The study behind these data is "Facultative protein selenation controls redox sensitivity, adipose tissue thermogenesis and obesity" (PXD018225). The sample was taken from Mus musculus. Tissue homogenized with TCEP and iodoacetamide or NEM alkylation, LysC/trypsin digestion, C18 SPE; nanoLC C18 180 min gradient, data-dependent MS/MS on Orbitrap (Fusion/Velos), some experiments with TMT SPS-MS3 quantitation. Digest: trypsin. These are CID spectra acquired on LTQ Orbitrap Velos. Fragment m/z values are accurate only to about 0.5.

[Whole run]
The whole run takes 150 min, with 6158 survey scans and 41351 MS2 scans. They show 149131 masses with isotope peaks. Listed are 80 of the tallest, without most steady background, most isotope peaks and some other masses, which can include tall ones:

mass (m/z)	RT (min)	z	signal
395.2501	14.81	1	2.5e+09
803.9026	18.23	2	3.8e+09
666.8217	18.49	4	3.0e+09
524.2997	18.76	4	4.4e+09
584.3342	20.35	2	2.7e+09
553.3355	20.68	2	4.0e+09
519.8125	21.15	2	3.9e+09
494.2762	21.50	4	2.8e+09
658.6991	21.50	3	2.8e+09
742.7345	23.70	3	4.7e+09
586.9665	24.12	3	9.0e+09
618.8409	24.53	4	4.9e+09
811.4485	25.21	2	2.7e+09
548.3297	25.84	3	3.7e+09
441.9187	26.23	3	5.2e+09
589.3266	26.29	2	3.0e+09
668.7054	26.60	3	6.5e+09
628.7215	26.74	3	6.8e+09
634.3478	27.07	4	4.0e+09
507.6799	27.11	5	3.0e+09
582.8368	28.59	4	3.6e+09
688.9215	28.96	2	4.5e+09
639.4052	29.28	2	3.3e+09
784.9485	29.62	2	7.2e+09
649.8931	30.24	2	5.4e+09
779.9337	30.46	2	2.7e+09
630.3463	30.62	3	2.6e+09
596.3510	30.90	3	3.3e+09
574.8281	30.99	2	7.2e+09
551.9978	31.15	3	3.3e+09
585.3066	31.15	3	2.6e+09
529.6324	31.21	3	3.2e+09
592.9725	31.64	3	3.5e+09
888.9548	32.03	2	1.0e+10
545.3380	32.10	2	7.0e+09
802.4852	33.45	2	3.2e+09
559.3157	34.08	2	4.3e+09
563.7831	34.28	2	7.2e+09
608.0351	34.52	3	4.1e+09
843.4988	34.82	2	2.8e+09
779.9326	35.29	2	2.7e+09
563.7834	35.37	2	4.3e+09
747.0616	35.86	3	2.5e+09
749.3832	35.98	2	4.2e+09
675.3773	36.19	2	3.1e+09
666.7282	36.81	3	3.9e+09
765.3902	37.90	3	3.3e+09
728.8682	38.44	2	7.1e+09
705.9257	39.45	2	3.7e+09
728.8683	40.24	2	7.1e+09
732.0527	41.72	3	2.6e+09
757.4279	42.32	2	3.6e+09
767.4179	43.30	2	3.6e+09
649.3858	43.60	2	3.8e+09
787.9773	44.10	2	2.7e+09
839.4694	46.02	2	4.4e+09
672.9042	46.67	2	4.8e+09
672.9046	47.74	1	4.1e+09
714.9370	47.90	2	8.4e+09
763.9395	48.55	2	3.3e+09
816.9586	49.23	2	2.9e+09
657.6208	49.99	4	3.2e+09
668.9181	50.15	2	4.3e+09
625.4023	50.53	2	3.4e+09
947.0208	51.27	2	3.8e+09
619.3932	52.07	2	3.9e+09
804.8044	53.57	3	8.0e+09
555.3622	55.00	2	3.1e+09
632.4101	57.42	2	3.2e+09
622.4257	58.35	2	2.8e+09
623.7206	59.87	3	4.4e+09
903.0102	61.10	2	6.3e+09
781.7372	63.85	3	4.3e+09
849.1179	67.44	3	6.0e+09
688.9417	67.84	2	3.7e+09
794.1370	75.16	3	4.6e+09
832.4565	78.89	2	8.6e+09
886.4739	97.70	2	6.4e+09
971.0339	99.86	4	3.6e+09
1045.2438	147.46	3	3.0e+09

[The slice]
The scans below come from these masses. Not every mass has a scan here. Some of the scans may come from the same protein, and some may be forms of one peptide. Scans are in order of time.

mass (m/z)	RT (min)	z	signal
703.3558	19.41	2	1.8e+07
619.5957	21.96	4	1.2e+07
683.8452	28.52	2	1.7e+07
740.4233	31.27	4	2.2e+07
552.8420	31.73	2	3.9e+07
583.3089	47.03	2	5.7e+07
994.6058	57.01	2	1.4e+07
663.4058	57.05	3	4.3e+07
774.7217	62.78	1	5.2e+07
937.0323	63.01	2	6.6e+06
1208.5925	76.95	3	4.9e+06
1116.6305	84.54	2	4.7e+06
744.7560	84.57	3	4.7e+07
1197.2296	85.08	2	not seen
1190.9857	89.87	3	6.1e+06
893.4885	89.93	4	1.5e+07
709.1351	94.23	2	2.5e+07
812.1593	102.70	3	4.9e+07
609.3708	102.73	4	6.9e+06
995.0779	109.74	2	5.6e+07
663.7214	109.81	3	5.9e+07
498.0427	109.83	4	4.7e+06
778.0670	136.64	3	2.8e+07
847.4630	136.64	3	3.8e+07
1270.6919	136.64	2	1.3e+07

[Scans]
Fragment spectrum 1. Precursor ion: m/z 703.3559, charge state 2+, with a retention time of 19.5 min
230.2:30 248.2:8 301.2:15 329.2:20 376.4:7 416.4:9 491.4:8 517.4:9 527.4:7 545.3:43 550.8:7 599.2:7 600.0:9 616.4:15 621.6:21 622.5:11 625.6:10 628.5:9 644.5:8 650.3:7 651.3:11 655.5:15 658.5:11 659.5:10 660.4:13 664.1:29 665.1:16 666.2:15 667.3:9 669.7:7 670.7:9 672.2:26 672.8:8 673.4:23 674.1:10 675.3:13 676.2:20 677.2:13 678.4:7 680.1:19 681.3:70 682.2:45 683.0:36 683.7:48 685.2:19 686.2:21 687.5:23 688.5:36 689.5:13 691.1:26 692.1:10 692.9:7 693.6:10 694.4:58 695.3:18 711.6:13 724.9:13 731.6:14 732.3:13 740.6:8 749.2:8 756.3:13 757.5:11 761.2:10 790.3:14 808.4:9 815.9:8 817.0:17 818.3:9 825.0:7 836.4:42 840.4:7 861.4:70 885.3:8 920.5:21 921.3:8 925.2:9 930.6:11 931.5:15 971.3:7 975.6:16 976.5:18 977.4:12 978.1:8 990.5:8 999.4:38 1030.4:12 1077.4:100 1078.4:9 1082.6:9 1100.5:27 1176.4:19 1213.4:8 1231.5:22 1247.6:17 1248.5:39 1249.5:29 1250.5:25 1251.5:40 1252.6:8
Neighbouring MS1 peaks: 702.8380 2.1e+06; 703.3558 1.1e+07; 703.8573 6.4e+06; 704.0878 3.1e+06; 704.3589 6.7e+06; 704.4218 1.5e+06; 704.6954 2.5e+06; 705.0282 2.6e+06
Candidate peptides:
1. [+229.1629]-VSEAGYYTMR (high, 99%)
Source protein: Platelet-derived growth factor receptor beta (Pdgfrb, P05622)
Annotated peaks:
1077.4  y9
861.4  y7
694.4  parent-H2O^2
545.3  b3
836.4  b6
999.4  b7
1100.5  b8
1231.5  b9
329.2  b1
301.2  a1
616.4  b4
790.3  y6
1082.6  b8-H2O
1078.4  y9 isotope
990.5  y8
527.4  b3-H2O

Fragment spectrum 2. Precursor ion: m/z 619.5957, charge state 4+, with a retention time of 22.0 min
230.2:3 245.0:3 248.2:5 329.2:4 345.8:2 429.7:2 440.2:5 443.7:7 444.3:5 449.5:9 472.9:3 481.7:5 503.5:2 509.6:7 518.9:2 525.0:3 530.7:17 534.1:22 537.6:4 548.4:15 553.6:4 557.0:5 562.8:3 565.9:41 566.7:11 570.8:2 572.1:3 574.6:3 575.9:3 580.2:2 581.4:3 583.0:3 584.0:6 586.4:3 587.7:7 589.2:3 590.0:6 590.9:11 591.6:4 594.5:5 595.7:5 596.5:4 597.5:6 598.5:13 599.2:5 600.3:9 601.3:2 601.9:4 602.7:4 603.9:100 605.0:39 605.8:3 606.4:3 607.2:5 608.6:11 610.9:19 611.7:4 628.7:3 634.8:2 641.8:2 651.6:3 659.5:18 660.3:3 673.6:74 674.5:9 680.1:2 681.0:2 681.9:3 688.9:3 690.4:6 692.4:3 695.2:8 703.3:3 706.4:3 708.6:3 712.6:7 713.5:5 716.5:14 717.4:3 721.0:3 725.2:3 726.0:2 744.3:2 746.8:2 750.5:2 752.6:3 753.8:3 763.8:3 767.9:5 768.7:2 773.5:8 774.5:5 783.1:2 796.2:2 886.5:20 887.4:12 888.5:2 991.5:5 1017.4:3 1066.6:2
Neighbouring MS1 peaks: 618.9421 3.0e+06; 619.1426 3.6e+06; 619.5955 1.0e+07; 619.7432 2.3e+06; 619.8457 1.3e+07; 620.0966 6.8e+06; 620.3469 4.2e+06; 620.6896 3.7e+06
Candidate peptides: no confident match

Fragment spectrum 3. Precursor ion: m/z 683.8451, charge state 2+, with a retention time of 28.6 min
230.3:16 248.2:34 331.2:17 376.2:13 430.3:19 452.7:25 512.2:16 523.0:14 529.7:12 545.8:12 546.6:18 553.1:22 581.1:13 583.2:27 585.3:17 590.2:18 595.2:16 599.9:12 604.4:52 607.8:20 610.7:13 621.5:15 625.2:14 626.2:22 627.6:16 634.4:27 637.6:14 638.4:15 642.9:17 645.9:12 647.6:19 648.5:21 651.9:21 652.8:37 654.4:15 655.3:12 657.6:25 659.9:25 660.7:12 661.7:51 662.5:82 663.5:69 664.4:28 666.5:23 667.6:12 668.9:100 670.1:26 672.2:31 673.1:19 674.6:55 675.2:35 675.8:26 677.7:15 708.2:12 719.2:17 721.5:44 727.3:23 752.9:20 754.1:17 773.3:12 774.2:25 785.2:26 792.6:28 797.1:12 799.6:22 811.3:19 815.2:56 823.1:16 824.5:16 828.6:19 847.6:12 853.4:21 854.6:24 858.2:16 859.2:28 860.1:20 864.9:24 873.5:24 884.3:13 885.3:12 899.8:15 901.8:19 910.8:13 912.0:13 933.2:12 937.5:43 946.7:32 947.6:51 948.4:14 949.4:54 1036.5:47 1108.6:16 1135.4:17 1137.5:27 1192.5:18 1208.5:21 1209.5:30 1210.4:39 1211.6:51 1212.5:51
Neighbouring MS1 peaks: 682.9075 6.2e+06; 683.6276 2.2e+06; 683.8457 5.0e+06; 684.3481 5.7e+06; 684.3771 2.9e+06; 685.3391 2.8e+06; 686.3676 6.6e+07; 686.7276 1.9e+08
Candidate peptides:
1. [+229.1629]-TVYQC[+125.0477]WGR (fairly high, 90%)
Source protein: Integrin alpha-D (Itgad, Q3V0T4)
Annotated peaks:
674.6  parent-H2O^2
949.4  b5
1036.5  y7
721.5  b4
937.5  y6
774.2  y5
430.3  b2
1192.5  b7
331.2  b1

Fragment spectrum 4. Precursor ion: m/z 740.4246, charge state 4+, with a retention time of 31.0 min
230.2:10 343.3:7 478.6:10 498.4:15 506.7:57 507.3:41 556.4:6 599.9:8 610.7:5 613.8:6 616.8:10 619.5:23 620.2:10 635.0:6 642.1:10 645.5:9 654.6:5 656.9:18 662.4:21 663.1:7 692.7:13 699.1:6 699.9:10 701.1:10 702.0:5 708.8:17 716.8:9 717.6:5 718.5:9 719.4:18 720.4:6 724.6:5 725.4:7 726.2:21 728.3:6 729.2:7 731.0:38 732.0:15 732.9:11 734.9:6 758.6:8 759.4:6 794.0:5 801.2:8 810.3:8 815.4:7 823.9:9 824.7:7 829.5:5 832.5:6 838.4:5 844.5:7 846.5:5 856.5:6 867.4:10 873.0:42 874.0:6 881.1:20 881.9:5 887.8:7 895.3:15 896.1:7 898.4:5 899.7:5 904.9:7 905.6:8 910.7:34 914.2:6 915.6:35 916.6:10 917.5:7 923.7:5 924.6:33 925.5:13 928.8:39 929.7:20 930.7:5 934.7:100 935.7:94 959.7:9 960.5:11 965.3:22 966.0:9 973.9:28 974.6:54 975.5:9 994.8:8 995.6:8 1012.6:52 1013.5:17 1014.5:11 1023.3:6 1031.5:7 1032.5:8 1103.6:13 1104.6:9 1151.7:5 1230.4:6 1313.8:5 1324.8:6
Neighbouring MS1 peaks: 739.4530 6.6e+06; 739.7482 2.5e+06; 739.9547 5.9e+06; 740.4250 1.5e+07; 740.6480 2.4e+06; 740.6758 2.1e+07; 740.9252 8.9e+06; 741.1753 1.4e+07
Candidate peptides:
1. [+229.1629]-LSSQLSEEK[+229.1629]WNSVPPASAGK[+229.1629]R (high, 99%)
Source protein: Protein LYRIC (Mtdh, Q80WJ7)
Annotated peaks:
506.7  y8^2
974.6  b7
1012.6  y8
873.0  y20^3
928.8  y13^2
731.0  b9^2
915.6  y7
924.6  b12^2
619.5  y13^3
965.3  b13-H2O^2
881.1  b11^2
656.9  y11^2
1013.5  y8 isotope
1103.6  b8
916.6  y7 isotope
975.5  b7 isotope
823.9  b10^2
1104.6  b8 isotope
645.5  b4
599.9  y10^2
995.6  y8-NH3
758.6  b5
343.3  b1
556.4  y9^2

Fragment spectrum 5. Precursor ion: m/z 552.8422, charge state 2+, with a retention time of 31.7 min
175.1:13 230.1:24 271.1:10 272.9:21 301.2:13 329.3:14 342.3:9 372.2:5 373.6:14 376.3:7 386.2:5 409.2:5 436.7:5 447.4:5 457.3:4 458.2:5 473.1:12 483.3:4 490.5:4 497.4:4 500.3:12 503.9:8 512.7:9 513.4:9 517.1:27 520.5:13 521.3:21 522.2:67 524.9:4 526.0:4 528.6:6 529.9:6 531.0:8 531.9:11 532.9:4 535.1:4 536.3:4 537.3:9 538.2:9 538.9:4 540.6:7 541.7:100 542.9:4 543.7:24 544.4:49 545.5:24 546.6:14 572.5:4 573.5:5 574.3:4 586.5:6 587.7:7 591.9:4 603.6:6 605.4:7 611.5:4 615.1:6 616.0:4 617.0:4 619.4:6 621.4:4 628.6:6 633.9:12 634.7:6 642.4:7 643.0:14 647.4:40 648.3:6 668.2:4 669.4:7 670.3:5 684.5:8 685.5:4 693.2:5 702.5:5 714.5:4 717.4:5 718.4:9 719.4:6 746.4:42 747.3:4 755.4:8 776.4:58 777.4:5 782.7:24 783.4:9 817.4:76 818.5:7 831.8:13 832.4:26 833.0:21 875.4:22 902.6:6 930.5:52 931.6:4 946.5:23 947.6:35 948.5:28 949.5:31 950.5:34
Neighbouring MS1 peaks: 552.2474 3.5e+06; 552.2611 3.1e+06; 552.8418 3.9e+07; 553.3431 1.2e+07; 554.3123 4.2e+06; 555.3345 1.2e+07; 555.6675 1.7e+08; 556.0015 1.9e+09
Candidate peptides:
1. [+229.1629]-VGNFVALR (high, 99%)
Source protein: Integrin alpha-D (Itgad, Q3V0T4)
Annotated peaks:
817.4  b6
776.4  y7
930.5  b7
746.4  b5
647.4  b4
543.7  parent-H2O^2
329.3  b1
175.1  y1
301.2  a1
500.3  b3
271.1  y2-NH3
718.4  a5
818.5  b6 isotope
605.4  y5
648.3  b4 isotope
902.6  a7
386.2  b2
458.2  y4
777.4  y7 isotope
483.3  b3-NH3
747.3  b5 isotope
931.6  b7 isotope

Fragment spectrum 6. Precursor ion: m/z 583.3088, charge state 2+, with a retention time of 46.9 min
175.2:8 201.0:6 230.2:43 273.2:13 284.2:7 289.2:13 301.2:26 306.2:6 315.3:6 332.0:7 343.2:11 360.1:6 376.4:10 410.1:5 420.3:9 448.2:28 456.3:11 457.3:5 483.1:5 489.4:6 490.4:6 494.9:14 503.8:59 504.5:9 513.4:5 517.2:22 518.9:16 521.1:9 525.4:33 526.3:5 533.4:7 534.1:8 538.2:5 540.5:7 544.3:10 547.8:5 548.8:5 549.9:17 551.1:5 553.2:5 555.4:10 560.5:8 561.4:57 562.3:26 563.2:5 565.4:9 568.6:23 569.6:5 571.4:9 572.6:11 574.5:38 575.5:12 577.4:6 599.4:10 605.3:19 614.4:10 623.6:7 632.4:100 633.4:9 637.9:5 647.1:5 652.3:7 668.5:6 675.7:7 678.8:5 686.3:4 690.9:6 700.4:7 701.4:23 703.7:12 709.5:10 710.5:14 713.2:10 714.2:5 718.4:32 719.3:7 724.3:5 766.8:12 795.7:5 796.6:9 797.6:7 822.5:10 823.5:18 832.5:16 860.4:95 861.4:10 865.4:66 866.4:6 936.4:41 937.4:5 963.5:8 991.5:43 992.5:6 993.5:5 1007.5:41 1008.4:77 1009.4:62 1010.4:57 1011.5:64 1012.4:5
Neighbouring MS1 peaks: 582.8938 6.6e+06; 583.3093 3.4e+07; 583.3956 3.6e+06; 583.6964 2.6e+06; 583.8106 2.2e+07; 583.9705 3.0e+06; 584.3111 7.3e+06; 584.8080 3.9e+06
Candidate peptides:
1. [+229.1629]-AFLAC[+125.0477]MR (high, 98%)
Source protein: Constitutive coactivator of PPAR-gamma-like protein 1 (FAM120A, Q6A0A9)
Annotated peaks:
632.4  b4
860.4  b5
865.4  y6
561.4  b3
991.5  b6
574.5  parent-H2O^2
718.4  y5
448.2  b2
301.2  b1
562.3  b3 isotope
605.3  y4
832.5  a5
273.2  a1
289.2  y2-NH3
861.4  b5 isotope
614.4  b4-H2O
420.3  a2
633.4  b4 isotope
534.1  y3
963.5  a6
175.2  y1
719.3  y5 isotope
533.4  a3
306.2  y2
992.5  b6 isotope
866.4  y6 isotope

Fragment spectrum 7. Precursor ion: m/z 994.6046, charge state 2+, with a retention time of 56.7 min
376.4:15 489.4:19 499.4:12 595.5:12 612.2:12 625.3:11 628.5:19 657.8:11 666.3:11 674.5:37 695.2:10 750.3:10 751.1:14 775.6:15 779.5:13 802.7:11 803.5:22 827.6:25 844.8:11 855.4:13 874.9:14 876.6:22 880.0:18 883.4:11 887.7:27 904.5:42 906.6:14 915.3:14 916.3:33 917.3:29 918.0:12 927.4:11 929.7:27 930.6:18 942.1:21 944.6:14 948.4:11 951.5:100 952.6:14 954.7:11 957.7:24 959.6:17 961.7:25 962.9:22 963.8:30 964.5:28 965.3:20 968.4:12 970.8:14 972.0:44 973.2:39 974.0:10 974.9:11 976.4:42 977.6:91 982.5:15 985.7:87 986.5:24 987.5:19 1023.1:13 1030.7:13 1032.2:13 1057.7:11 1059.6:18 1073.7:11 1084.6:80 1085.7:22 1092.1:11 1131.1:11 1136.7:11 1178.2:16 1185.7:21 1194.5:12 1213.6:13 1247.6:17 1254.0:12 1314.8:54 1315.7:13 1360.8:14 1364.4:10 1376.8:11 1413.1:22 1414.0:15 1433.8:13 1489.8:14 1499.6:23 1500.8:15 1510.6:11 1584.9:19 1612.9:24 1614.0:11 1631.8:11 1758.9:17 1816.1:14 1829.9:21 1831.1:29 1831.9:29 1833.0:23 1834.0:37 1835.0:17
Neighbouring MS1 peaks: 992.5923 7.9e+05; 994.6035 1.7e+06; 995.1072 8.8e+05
Candidate peptides:
1. [+229.1629]-LRELYPALEGQLK[+229.1629] (high, 99%)
Source protein: UDP-glucose:glycoprotein glucosyltransferase 1 (Uggt1, Q6P5E4)
Annotated peaks:
985.7  parent-H2O^2
1084.6  y8
1314.8  b9
904.5  b5
674.5  y4
1612.9  b12
803.5  y5
876.6  a5
1085.7  y8 isotope
1185.7  b8
489.4  y2
628.5  b3
1584.9  a12
1247.6  y9
376.4  y1
1360.8  y10
1489.8  y11
1315.7  b9 isotope
499.4  b2
1614.0  b12 isotope

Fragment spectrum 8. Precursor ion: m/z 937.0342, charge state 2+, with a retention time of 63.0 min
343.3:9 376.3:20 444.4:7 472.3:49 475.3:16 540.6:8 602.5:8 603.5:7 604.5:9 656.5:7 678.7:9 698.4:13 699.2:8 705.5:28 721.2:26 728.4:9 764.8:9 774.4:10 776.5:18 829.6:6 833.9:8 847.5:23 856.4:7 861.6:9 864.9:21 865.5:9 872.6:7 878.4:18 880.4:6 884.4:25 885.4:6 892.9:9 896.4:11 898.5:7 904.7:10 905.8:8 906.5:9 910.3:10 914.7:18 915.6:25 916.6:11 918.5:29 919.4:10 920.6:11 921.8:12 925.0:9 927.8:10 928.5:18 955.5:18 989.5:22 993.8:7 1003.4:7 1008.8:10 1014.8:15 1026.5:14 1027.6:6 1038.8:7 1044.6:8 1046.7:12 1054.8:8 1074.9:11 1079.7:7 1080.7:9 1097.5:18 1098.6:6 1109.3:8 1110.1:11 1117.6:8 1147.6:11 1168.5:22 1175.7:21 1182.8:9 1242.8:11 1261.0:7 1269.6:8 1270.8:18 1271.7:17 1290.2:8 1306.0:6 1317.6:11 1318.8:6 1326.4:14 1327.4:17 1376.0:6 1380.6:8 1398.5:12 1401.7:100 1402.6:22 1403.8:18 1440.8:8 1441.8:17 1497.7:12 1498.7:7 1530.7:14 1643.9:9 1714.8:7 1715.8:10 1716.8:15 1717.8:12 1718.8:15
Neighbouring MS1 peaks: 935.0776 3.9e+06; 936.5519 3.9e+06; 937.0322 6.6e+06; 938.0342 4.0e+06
Candidate peptides:
1. [+229.1629]-LEPEWAAAATEVK[+229.1629] (high, 99%)
Source protein: Protein disulfide-isomerase A6 (Pdia6, Q922R8)
Annotated peaks:
1401.7  y11
472.3  b2
918.5  y7
705.5  y4
884.4  b5
847.5  y6
1168.5  b9
1402.6  y11 isotope
989.5  y8
1175.7  y9
376.3  y1
776.5  y5
1097.5  b8
955.5  b6
475.3  y2
1026.5  b7
1530.7  y12
698.4  b4
1398.5  b11
1497.7  b12
919.4  y7 isotope
343.3  b1
604.5  y3
1380.6  b11-H2O
1269.6  b10
444.4  a2
856.4  a5
1079.7  b8-H2O
1498.7  b12 isotope
1027.6  b7 isotope
829.6  y6-H2O
885.4  b5 isotope
1098.6  b8 isotope

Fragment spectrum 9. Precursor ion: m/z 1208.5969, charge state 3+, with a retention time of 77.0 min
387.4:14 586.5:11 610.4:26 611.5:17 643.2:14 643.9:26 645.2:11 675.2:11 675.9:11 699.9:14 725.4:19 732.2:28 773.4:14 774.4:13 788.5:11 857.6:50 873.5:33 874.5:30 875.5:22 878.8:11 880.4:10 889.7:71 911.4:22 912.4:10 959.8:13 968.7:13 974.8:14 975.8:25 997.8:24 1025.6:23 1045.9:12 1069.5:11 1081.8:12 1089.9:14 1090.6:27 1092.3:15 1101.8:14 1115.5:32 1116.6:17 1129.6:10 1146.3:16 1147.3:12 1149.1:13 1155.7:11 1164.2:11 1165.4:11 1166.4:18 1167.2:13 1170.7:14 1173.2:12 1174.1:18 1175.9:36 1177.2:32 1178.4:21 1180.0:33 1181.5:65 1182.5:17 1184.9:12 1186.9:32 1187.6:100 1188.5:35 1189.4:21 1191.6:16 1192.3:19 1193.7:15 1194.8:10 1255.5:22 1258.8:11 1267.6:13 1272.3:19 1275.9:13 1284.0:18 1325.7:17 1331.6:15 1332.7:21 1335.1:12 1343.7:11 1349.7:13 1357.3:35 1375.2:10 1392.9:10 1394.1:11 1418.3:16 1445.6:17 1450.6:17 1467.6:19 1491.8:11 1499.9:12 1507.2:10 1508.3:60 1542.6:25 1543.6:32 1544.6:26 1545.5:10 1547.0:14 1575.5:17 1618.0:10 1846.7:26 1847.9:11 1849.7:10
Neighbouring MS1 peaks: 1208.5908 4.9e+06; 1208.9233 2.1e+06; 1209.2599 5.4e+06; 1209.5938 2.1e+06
Candidate peptides:
1. [+229.1629]-K[+229.1629]ADM[+15.9949]ANEDLLSDGTNENESGFWDSFK[+229.1629] (fairly high, 90%)
Source protein: UDP-glucose:glycoprotein glucosyltransferase 1 (Uggt1, Q6P5E4)
Annotated peaks:
889.7  b12^2
1357.3  b21^2
1115.5  y7
610.4  y3
1846.7  y14
911.4  y5
1332.7  b8-NH3
725.4  y4
1116.6  y7 isotope
1445.6  y10
1331.6  y9
387.4  b3^2
1089.9  b16^2
773.4  b3
968.7  b14^2
1349.7  b8
912.4  y5 isotope

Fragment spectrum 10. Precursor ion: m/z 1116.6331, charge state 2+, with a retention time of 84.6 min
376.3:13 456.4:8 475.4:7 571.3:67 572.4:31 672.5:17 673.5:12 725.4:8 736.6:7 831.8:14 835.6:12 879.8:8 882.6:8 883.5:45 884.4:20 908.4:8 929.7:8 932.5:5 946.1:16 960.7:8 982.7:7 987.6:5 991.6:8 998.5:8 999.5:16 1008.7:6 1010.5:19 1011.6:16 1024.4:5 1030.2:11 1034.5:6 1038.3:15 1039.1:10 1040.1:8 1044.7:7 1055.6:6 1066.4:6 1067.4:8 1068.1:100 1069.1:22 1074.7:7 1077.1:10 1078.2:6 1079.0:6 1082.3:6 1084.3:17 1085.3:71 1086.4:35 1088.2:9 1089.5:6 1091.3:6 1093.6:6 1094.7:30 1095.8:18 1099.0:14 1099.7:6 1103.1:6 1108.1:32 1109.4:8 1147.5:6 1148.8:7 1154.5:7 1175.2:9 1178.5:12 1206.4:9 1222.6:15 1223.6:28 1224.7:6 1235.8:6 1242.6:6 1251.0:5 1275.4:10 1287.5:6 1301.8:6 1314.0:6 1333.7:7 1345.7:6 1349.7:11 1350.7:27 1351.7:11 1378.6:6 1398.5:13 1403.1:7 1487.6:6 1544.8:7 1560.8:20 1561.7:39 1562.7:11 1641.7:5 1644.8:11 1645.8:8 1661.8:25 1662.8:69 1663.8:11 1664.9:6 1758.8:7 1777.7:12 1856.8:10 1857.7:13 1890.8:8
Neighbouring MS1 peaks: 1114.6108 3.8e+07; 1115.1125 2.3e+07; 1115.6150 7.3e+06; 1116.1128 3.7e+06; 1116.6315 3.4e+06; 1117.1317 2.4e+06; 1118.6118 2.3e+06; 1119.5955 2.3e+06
Candidate peptides:
1. [+229.1629]-ILDTPLQHSDFFNVK[+229.1629] (high, 99%)
Source protein: Small ribosomal subunit protein uS2m (Mrps2, Q924T2)
Annotated peaks:
571.3  b3
883.5  y5
572.4  b3 isotope
1350.7  y9
1661.8  y12
884.4  y5 isotope
1560.8  y11
1010.5  b7
672.5  b4
1222.6  y8
1857.7  b14 isotope
376.3  y1
1351.7  y9 isotope
1349.7  b10
1644.8  y12-NH3
1856.8  b14
1645.8  y12-NH3 isotope
998.5  y6
456.4  b2
882.6  b6
1758.8  y13-H2O
475.4  y2
982.7  a7
1333.7  y9-NH3
736.6  y4
1147.5  b8

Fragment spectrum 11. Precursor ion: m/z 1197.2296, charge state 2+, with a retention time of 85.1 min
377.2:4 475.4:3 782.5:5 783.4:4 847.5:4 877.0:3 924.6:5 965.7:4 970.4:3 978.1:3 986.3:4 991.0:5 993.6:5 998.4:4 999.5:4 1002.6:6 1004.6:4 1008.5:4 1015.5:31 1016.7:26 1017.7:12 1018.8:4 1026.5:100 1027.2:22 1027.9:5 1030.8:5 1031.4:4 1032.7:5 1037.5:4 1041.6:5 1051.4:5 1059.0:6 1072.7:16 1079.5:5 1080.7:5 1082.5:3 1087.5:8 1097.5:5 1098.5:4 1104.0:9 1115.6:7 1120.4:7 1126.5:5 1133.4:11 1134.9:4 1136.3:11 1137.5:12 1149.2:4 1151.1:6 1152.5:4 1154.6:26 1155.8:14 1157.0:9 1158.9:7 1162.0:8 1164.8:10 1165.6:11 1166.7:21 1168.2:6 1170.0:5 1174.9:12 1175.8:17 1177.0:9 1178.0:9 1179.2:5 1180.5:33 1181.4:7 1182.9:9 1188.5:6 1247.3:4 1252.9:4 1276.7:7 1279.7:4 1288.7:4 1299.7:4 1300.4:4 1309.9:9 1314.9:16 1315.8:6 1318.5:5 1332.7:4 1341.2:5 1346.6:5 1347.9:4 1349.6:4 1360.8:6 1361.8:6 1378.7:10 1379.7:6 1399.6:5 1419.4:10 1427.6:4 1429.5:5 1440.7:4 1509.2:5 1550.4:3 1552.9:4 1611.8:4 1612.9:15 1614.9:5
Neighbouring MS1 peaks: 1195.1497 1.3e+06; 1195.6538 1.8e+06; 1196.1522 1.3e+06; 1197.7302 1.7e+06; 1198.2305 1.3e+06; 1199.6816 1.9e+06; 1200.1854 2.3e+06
Candidate peptides:
1. [+229.1629]-IPPSSAPTVLSVPAGTTIVK[+229.1629] (low, 50%)
Source protein: Host cell factor 1 (Hcfc1, Q61191), if the peptide is right
Annotated peaks:
1026.5  y19^2
1015.5  y8
1314.9  y11
1164.8  a10
1378.7  b12
1360.8  b12-H2O
1315.8  y11 isotope
1361.8  b12-H2O isotope
1379.7  b12 isotope
1079.5  b9
782.5  b6
847.5  y6
1611.8  y14
1279.7  b11
475.4  y2

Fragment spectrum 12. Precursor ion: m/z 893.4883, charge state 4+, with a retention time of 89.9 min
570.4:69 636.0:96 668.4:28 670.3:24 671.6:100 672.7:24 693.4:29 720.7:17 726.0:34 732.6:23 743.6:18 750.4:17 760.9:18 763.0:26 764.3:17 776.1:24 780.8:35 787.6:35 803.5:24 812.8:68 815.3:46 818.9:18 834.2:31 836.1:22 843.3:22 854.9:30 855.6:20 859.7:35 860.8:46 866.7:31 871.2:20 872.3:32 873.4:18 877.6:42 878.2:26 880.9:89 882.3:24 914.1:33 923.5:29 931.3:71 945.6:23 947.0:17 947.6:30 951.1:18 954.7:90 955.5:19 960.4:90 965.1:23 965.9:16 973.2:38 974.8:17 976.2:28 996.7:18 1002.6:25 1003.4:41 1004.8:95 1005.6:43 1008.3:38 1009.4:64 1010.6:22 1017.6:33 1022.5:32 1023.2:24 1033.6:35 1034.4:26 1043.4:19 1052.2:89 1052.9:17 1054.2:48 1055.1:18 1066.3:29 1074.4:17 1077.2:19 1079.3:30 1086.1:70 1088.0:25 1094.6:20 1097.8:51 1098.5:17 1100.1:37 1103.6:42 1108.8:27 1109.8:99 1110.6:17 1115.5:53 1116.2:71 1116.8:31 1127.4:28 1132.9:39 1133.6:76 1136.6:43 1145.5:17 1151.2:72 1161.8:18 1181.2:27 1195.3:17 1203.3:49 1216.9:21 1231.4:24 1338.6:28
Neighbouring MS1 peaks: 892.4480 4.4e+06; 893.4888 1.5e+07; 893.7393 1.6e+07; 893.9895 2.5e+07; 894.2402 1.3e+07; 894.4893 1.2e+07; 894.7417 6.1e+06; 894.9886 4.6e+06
Candidate peptides:
1. [+229.1629]-HLVESTNEMAPLK[+229.1629]VWQLQDLSFQTAAR (high, 99%)
Source protein: UDP-glucose:glycoprotein glucosyltransferase 1 (Uggt1, Q6P5E4)
Annotated peaks:
671.6  b10^2
636.0  b9^2
1004.8  b14^2
1151.2  y18^2
570.4  b8^2
1115.5  y17^2
1097.8  b15^2
1136.6  y10
1008.3  y9
693.4  y6
1216.9  y19^2
1161.8  b16^2

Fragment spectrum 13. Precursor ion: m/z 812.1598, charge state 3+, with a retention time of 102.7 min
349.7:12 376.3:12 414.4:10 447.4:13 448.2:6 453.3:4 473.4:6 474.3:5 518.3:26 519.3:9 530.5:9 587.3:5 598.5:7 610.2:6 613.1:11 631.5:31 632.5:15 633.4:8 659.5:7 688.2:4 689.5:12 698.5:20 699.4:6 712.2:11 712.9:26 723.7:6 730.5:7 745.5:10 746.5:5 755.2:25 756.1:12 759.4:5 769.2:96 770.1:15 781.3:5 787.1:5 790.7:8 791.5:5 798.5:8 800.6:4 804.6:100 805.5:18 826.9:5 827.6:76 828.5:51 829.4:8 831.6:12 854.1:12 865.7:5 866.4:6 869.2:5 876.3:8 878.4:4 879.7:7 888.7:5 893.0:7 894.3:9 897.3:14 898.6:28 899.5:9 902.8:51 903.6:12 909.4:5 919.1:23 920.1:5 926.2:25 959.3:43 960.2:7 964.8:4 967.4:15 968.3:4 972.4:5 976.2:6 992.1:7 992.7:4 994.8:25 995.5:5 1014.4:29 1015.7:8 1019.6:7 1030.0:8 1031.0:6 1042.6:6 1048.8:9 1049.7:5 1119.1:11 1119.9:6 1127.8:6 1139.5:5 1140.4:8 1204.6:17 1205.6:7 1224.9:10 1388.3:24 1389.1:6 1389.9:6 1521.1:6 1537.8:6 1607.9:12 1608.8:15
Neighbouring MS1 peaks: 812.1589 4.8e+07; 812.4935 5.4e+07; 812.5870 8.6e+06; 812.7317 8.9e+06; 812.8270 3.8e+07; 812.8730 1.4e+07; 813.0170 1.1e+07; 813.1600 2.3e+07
Candidate peptides:
1. [+229.1629]-K[+229.1629]PIGLC[+125.0477]C[+125.0477]IAPVLAAK[+229.1629] (high, 99%)
Source protein: Glutamine amidotransferase-like class 1 domain-containing protein 3, mitochondrial (Gatd3, Q9D172)
Annotated peaks:
804.6  b9^2
769.2  b8^2
827.6  y6
828.5  y6 isotope
902.8  b11^2
959.3  b12^2
631.5  y4
898.6  y7
712.9  b7^2
518.3  y3
994.8  b13^2
632.5  y4 isotope
447.4  y2
1607.9  b9
376.3  y1
414.4  y6^2
899.5  y7 isotope
519.3  y3 isotope
598.5  b6^2
730.5  y5
587.3  b1

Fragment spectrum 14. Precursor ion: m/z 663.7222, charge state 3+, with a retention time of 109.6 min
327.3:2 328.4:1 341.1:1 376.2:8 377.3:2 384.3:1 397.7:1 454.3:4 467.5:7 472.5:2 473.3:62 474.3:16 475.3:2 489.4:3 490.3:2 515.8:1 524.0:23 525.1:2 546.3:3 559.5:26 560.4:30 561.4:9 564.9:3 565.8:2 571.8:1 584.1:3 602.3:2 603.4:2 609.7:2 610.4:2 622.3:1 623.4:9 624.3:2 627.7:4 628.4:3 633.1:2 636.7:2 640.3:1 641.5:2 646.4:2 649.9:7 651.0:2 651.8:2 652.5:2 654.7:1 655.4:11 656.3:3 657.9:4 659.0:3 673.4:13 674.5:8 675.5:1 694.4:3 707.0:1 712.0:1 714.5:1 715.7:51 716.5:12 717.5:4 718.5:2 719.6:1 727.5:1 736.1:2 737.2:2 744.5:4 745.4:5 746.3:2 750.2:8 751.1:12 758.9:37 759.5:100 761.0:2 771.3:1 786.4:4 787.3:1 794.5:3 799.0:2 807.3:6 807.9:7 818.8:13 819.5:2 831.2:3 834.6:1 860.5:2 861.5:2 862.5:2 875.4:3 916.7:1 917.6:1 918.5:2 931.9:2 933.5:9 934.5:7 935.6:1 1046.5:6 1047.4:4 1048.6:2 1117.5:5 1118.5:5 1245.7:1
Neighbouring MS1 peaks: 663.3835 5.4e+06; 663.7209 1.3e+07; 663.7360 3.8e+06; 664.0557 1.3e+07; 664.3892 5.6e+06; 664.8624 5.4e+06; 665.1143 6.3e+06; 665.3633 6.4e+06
Candidate peptides:
1. [+229.1629]-QELDAFLAQALSPK[+229.1629] (high, 99%)
Source protein: Constitutive coactivator of PPAR-gamma-like protein 1 (FAM120A, Q6A0A9)
Annotated peaks:
473.3  y2
715.7  b11^2
758.9  b12^2
560.4  y3
559.5  b8^2
524.0  b7^2
474.3  y2 isotope
673.4  y4
655.4  y4-H2O
623.4  b9^2
933.5  b6
561.4  y3 isotope
376.2  y1
674.5  y4 isotope
934.5  b6 isotope
1046.5  b7
1117.5  b8
786.4  b5
1047.4  b7 isotope
744.5  y5
656.3  y4-H2O isotope
377.3  y1 isotope
787.3  b5 isotope

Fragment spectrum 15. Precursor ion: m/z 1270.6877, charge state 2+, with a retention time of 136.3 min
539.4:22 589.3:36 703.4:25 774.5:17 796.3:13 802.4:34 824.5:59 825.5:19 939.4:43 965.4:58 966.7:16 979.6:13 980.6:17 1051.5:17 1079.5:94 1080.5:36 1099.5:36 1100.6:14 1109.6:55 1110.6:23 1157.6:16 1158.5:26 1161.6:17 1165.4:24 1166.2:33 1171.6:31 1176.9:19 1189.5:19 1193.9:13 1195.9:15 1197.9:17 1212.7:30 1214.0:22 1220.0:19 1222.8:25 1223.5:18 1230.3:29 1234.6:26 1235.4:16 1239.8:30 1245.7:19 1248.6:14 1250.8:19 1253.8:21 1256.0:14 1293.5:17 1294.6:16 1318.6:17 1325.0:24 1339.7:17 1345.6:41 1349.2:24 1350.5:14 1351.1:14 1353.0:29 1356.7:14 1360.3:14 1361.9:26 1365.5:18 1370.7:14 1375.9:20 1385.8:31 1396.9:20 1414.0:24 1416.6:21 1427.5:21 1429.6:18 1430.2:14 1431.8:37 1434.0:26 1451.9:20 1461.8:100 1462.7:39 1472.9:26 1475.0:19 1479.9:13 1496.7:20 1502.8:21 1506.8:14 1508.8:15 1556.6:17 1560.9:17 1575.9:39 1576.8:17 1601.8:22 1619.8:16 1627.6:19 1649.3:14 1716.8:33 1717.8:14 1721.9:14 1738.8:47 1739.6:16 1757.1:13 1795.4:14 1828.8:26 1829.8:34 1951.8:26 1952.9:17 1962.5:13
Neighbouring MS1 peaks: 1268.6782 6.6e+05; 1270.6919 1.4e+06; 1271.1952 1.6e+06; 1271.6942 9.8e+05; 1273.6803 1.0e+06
Candidate peptides:
1. [+229.1629]-MIDNVYNPAAIAVDWVYK[+229.1629] (high, 99%)
Source protein: Very low-density lipoprotein receptor (Vldlr, P98156)
Annotated peaks:
1461.8  y11
1079.5  b7
824.5  y4
965.4  b6
1109.6  y7
1738.8  y13
939.4  y5
1575.9  y12
1462.7  y11 isotope
1431.8  b11
1080.5  b7 isotope
589.3  b3
802.4  b5
1716.8  b14
1158.5  b8-H2O
1222.8  y8
703.4  b4
1110.6  y7 isotope
539.4  y2
1601.8  b13
1502.8  b12
825.5  y4 isotope
1318.6  b10
1576.8  y12 isotope
1051.5  a7
1717.8  b14 isotope

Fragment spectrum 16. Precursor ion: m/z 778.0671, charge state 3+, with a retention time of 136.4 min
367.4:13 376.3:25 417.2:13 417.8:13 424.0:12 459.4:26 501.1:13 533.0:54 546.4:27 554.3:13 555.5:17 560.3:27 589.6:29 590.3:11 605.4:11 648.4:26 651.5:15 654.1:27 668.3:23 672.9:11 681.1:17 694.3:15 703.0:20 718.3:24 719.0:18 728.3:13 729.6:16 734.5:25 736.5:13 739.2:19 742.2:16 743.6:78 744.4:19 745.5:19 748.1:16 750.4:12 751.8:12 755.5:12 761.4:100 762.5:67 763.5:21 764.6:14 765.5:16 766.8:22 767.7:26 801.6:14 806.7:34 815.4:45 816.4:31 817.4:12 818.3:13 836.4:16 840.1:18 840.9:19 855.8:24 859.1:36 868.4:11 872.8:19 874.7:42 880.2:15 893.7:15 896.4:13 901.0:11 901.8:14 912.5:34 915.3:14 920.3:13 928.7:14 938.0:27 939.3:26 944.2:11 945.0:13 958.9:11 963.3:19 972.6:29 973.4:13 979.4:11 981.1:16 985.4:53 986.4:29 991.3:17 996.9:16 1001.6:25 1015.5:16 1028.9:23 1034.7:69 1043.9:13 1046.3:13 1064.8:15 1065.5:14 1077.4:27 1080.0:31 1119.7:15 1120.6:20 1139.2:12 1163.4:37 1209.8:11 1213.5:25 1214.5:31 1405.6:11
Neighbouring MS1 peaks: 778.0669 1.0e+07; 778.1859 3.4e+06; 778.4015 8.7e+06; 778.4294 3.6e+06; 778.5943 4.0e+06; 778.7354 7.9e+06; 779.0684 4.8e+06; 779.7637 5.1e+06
Candidate peptides:
1. [+229.1629]-LMSSLPNFC[+125.0477]GIFNHLER (high, 99%)
Source protein: KH domain-containing RNA-binding protein QKI (Qki, Q9QYS9)
Annotated peaks:
761.4  b5
985.4  y8
815.4  y6
1080.0  b16^2
972.6  b7
986.4  y8 isotope
560.3  b8^2
648.4  b4
1213.5  y9
668.3  y5
703.0  b10^2
681.1  y10^2
1119.7  b8
928.7  y7
973.4  b7 isotope
554.3  y4
417.2  y3

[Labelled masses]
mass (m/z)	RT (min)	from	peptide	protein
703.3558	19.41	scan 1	[+229.1629]-VSEAGYYTMR	Pdgfrb
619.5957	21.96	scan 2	unassigned	-
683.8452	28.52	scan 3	[+229.1629]-TVYQC[+125.0477]WGR	Itgad
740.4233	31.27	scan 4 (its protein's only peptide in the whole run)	[+229.1629]-LSSQLSEEK[+229.1629]WNSVPPASAGK[+229.1629]R	Mtdh (rests on one peptide)
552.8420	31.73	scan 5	[+229.1629]-VGNFVALR	Itgad
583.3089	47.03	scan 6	[+229.1629]-AFLAC[+125.0477]MR	FAM120A
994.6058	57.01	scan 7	[+229.1629]-LRELYPALEGQLK[+229.1629]	Uggt1
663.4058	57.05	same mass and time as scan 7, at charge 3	[+229.1629]-LRELYPALEGQLK[+229.1629]	Uggt1
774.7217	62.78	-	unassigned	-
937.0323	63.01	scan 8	[+229.1629]-LEPEWAAAATEVK[+229.1629]	Pdia6
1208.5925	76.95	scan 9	[+229.1629]-K[+229.1629]ADM[+15.9949]ANEDLLSDGTNENESGFWDSFK[+229.1629]	Uggt1
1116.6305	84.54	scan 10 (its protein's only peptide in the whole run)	[+229.1629]-ILDTPLQHSDFFNVK[+229.1629]	Mrps2 (rests on one peptide)
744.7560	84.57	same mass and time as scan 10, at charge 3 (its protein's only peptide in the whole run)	[+229.1629]-ILDTPLQHSDFFNVK[+229.1629]	Mrps2 (rests on one peptide)
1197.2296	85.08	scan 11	[+229.1629]-IPPSSAPTVLSVPAGTTIVK[+229.1629] (only a guess)	Hcfc1, if the peptide is right
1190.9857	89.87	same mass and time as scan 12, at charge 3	[+229.1629]-HLVESTNEMAPLK[+229.1629]VWQLQDLSFQTAAR	Uggt1
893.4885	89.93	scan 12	[+229.1629]-HLVESTNEMAPLK[+229.1629]VWQLQDLSFQTAAR	Uggt1
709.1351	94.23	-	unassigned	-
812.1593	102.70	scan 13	[+229.1629]-K[+229.1629]PIGLC[+125.0477]C[+125.0477]IAPVLAAK[+229.1629]	Gatd3
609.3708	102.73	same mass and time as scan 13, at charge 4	[+229.1629]-K[+229.1629]PIGLC[+125.0477]C[+125.0477]IAPVLAAK[+229.1629]	Gatd3
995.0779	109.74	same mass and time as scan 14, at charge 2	[+229.1629]-QELDAFLAQALSPK[+229.1629]	FAM120A
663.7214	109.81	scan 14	[+229.1629]-QELDAFLAQALSPK[+229.1629]	FAM120A
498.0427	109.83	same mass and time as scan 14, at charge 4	[+229.1629]-QELDAFLAQALSPK[+229.1629]	FAM120A
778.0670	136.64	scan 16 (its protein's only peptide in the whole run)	[+229.1629]-LMSSLPNFC[+125.0477]GIFNHLER	Qki (rests on one peptide)
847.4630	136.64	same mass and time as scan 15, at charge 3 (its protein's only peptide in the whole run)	[+229.1629]-MIDNVYNPAAIAVDWVYK[+229.1629]	Vldlr (rests on one peptide)
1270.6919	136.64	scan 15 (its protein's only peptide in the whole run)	[+229.1629]-MIDNVYNPAAIAVDWVYK[+229.1629]	Vldlr (rests on one peptide)

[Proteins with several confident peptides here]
- Scans 3 and 5: 2 peptides of Integrin alpha-D (Itgad, Q3V0T4). These scans cover residues 324-331 and 643-650 of its 1168 residues.
- Scans 6 and 14: 2 peptides of Constitutive coactivator of PPAR-gamma-like protein 1 (FAM120A, Q6A0A9). These scans cover residues 688-694 and 732-745 of its 1112 residues.
- Scans 7, 9 and 12: 3 peptides of UDP-glucose:glycoprotein glucosyltransferase 1 (Uggt1, Q6P5E4). These scans cover residues 290-302, 307-333 and 1212-1237 of its 1551 residues.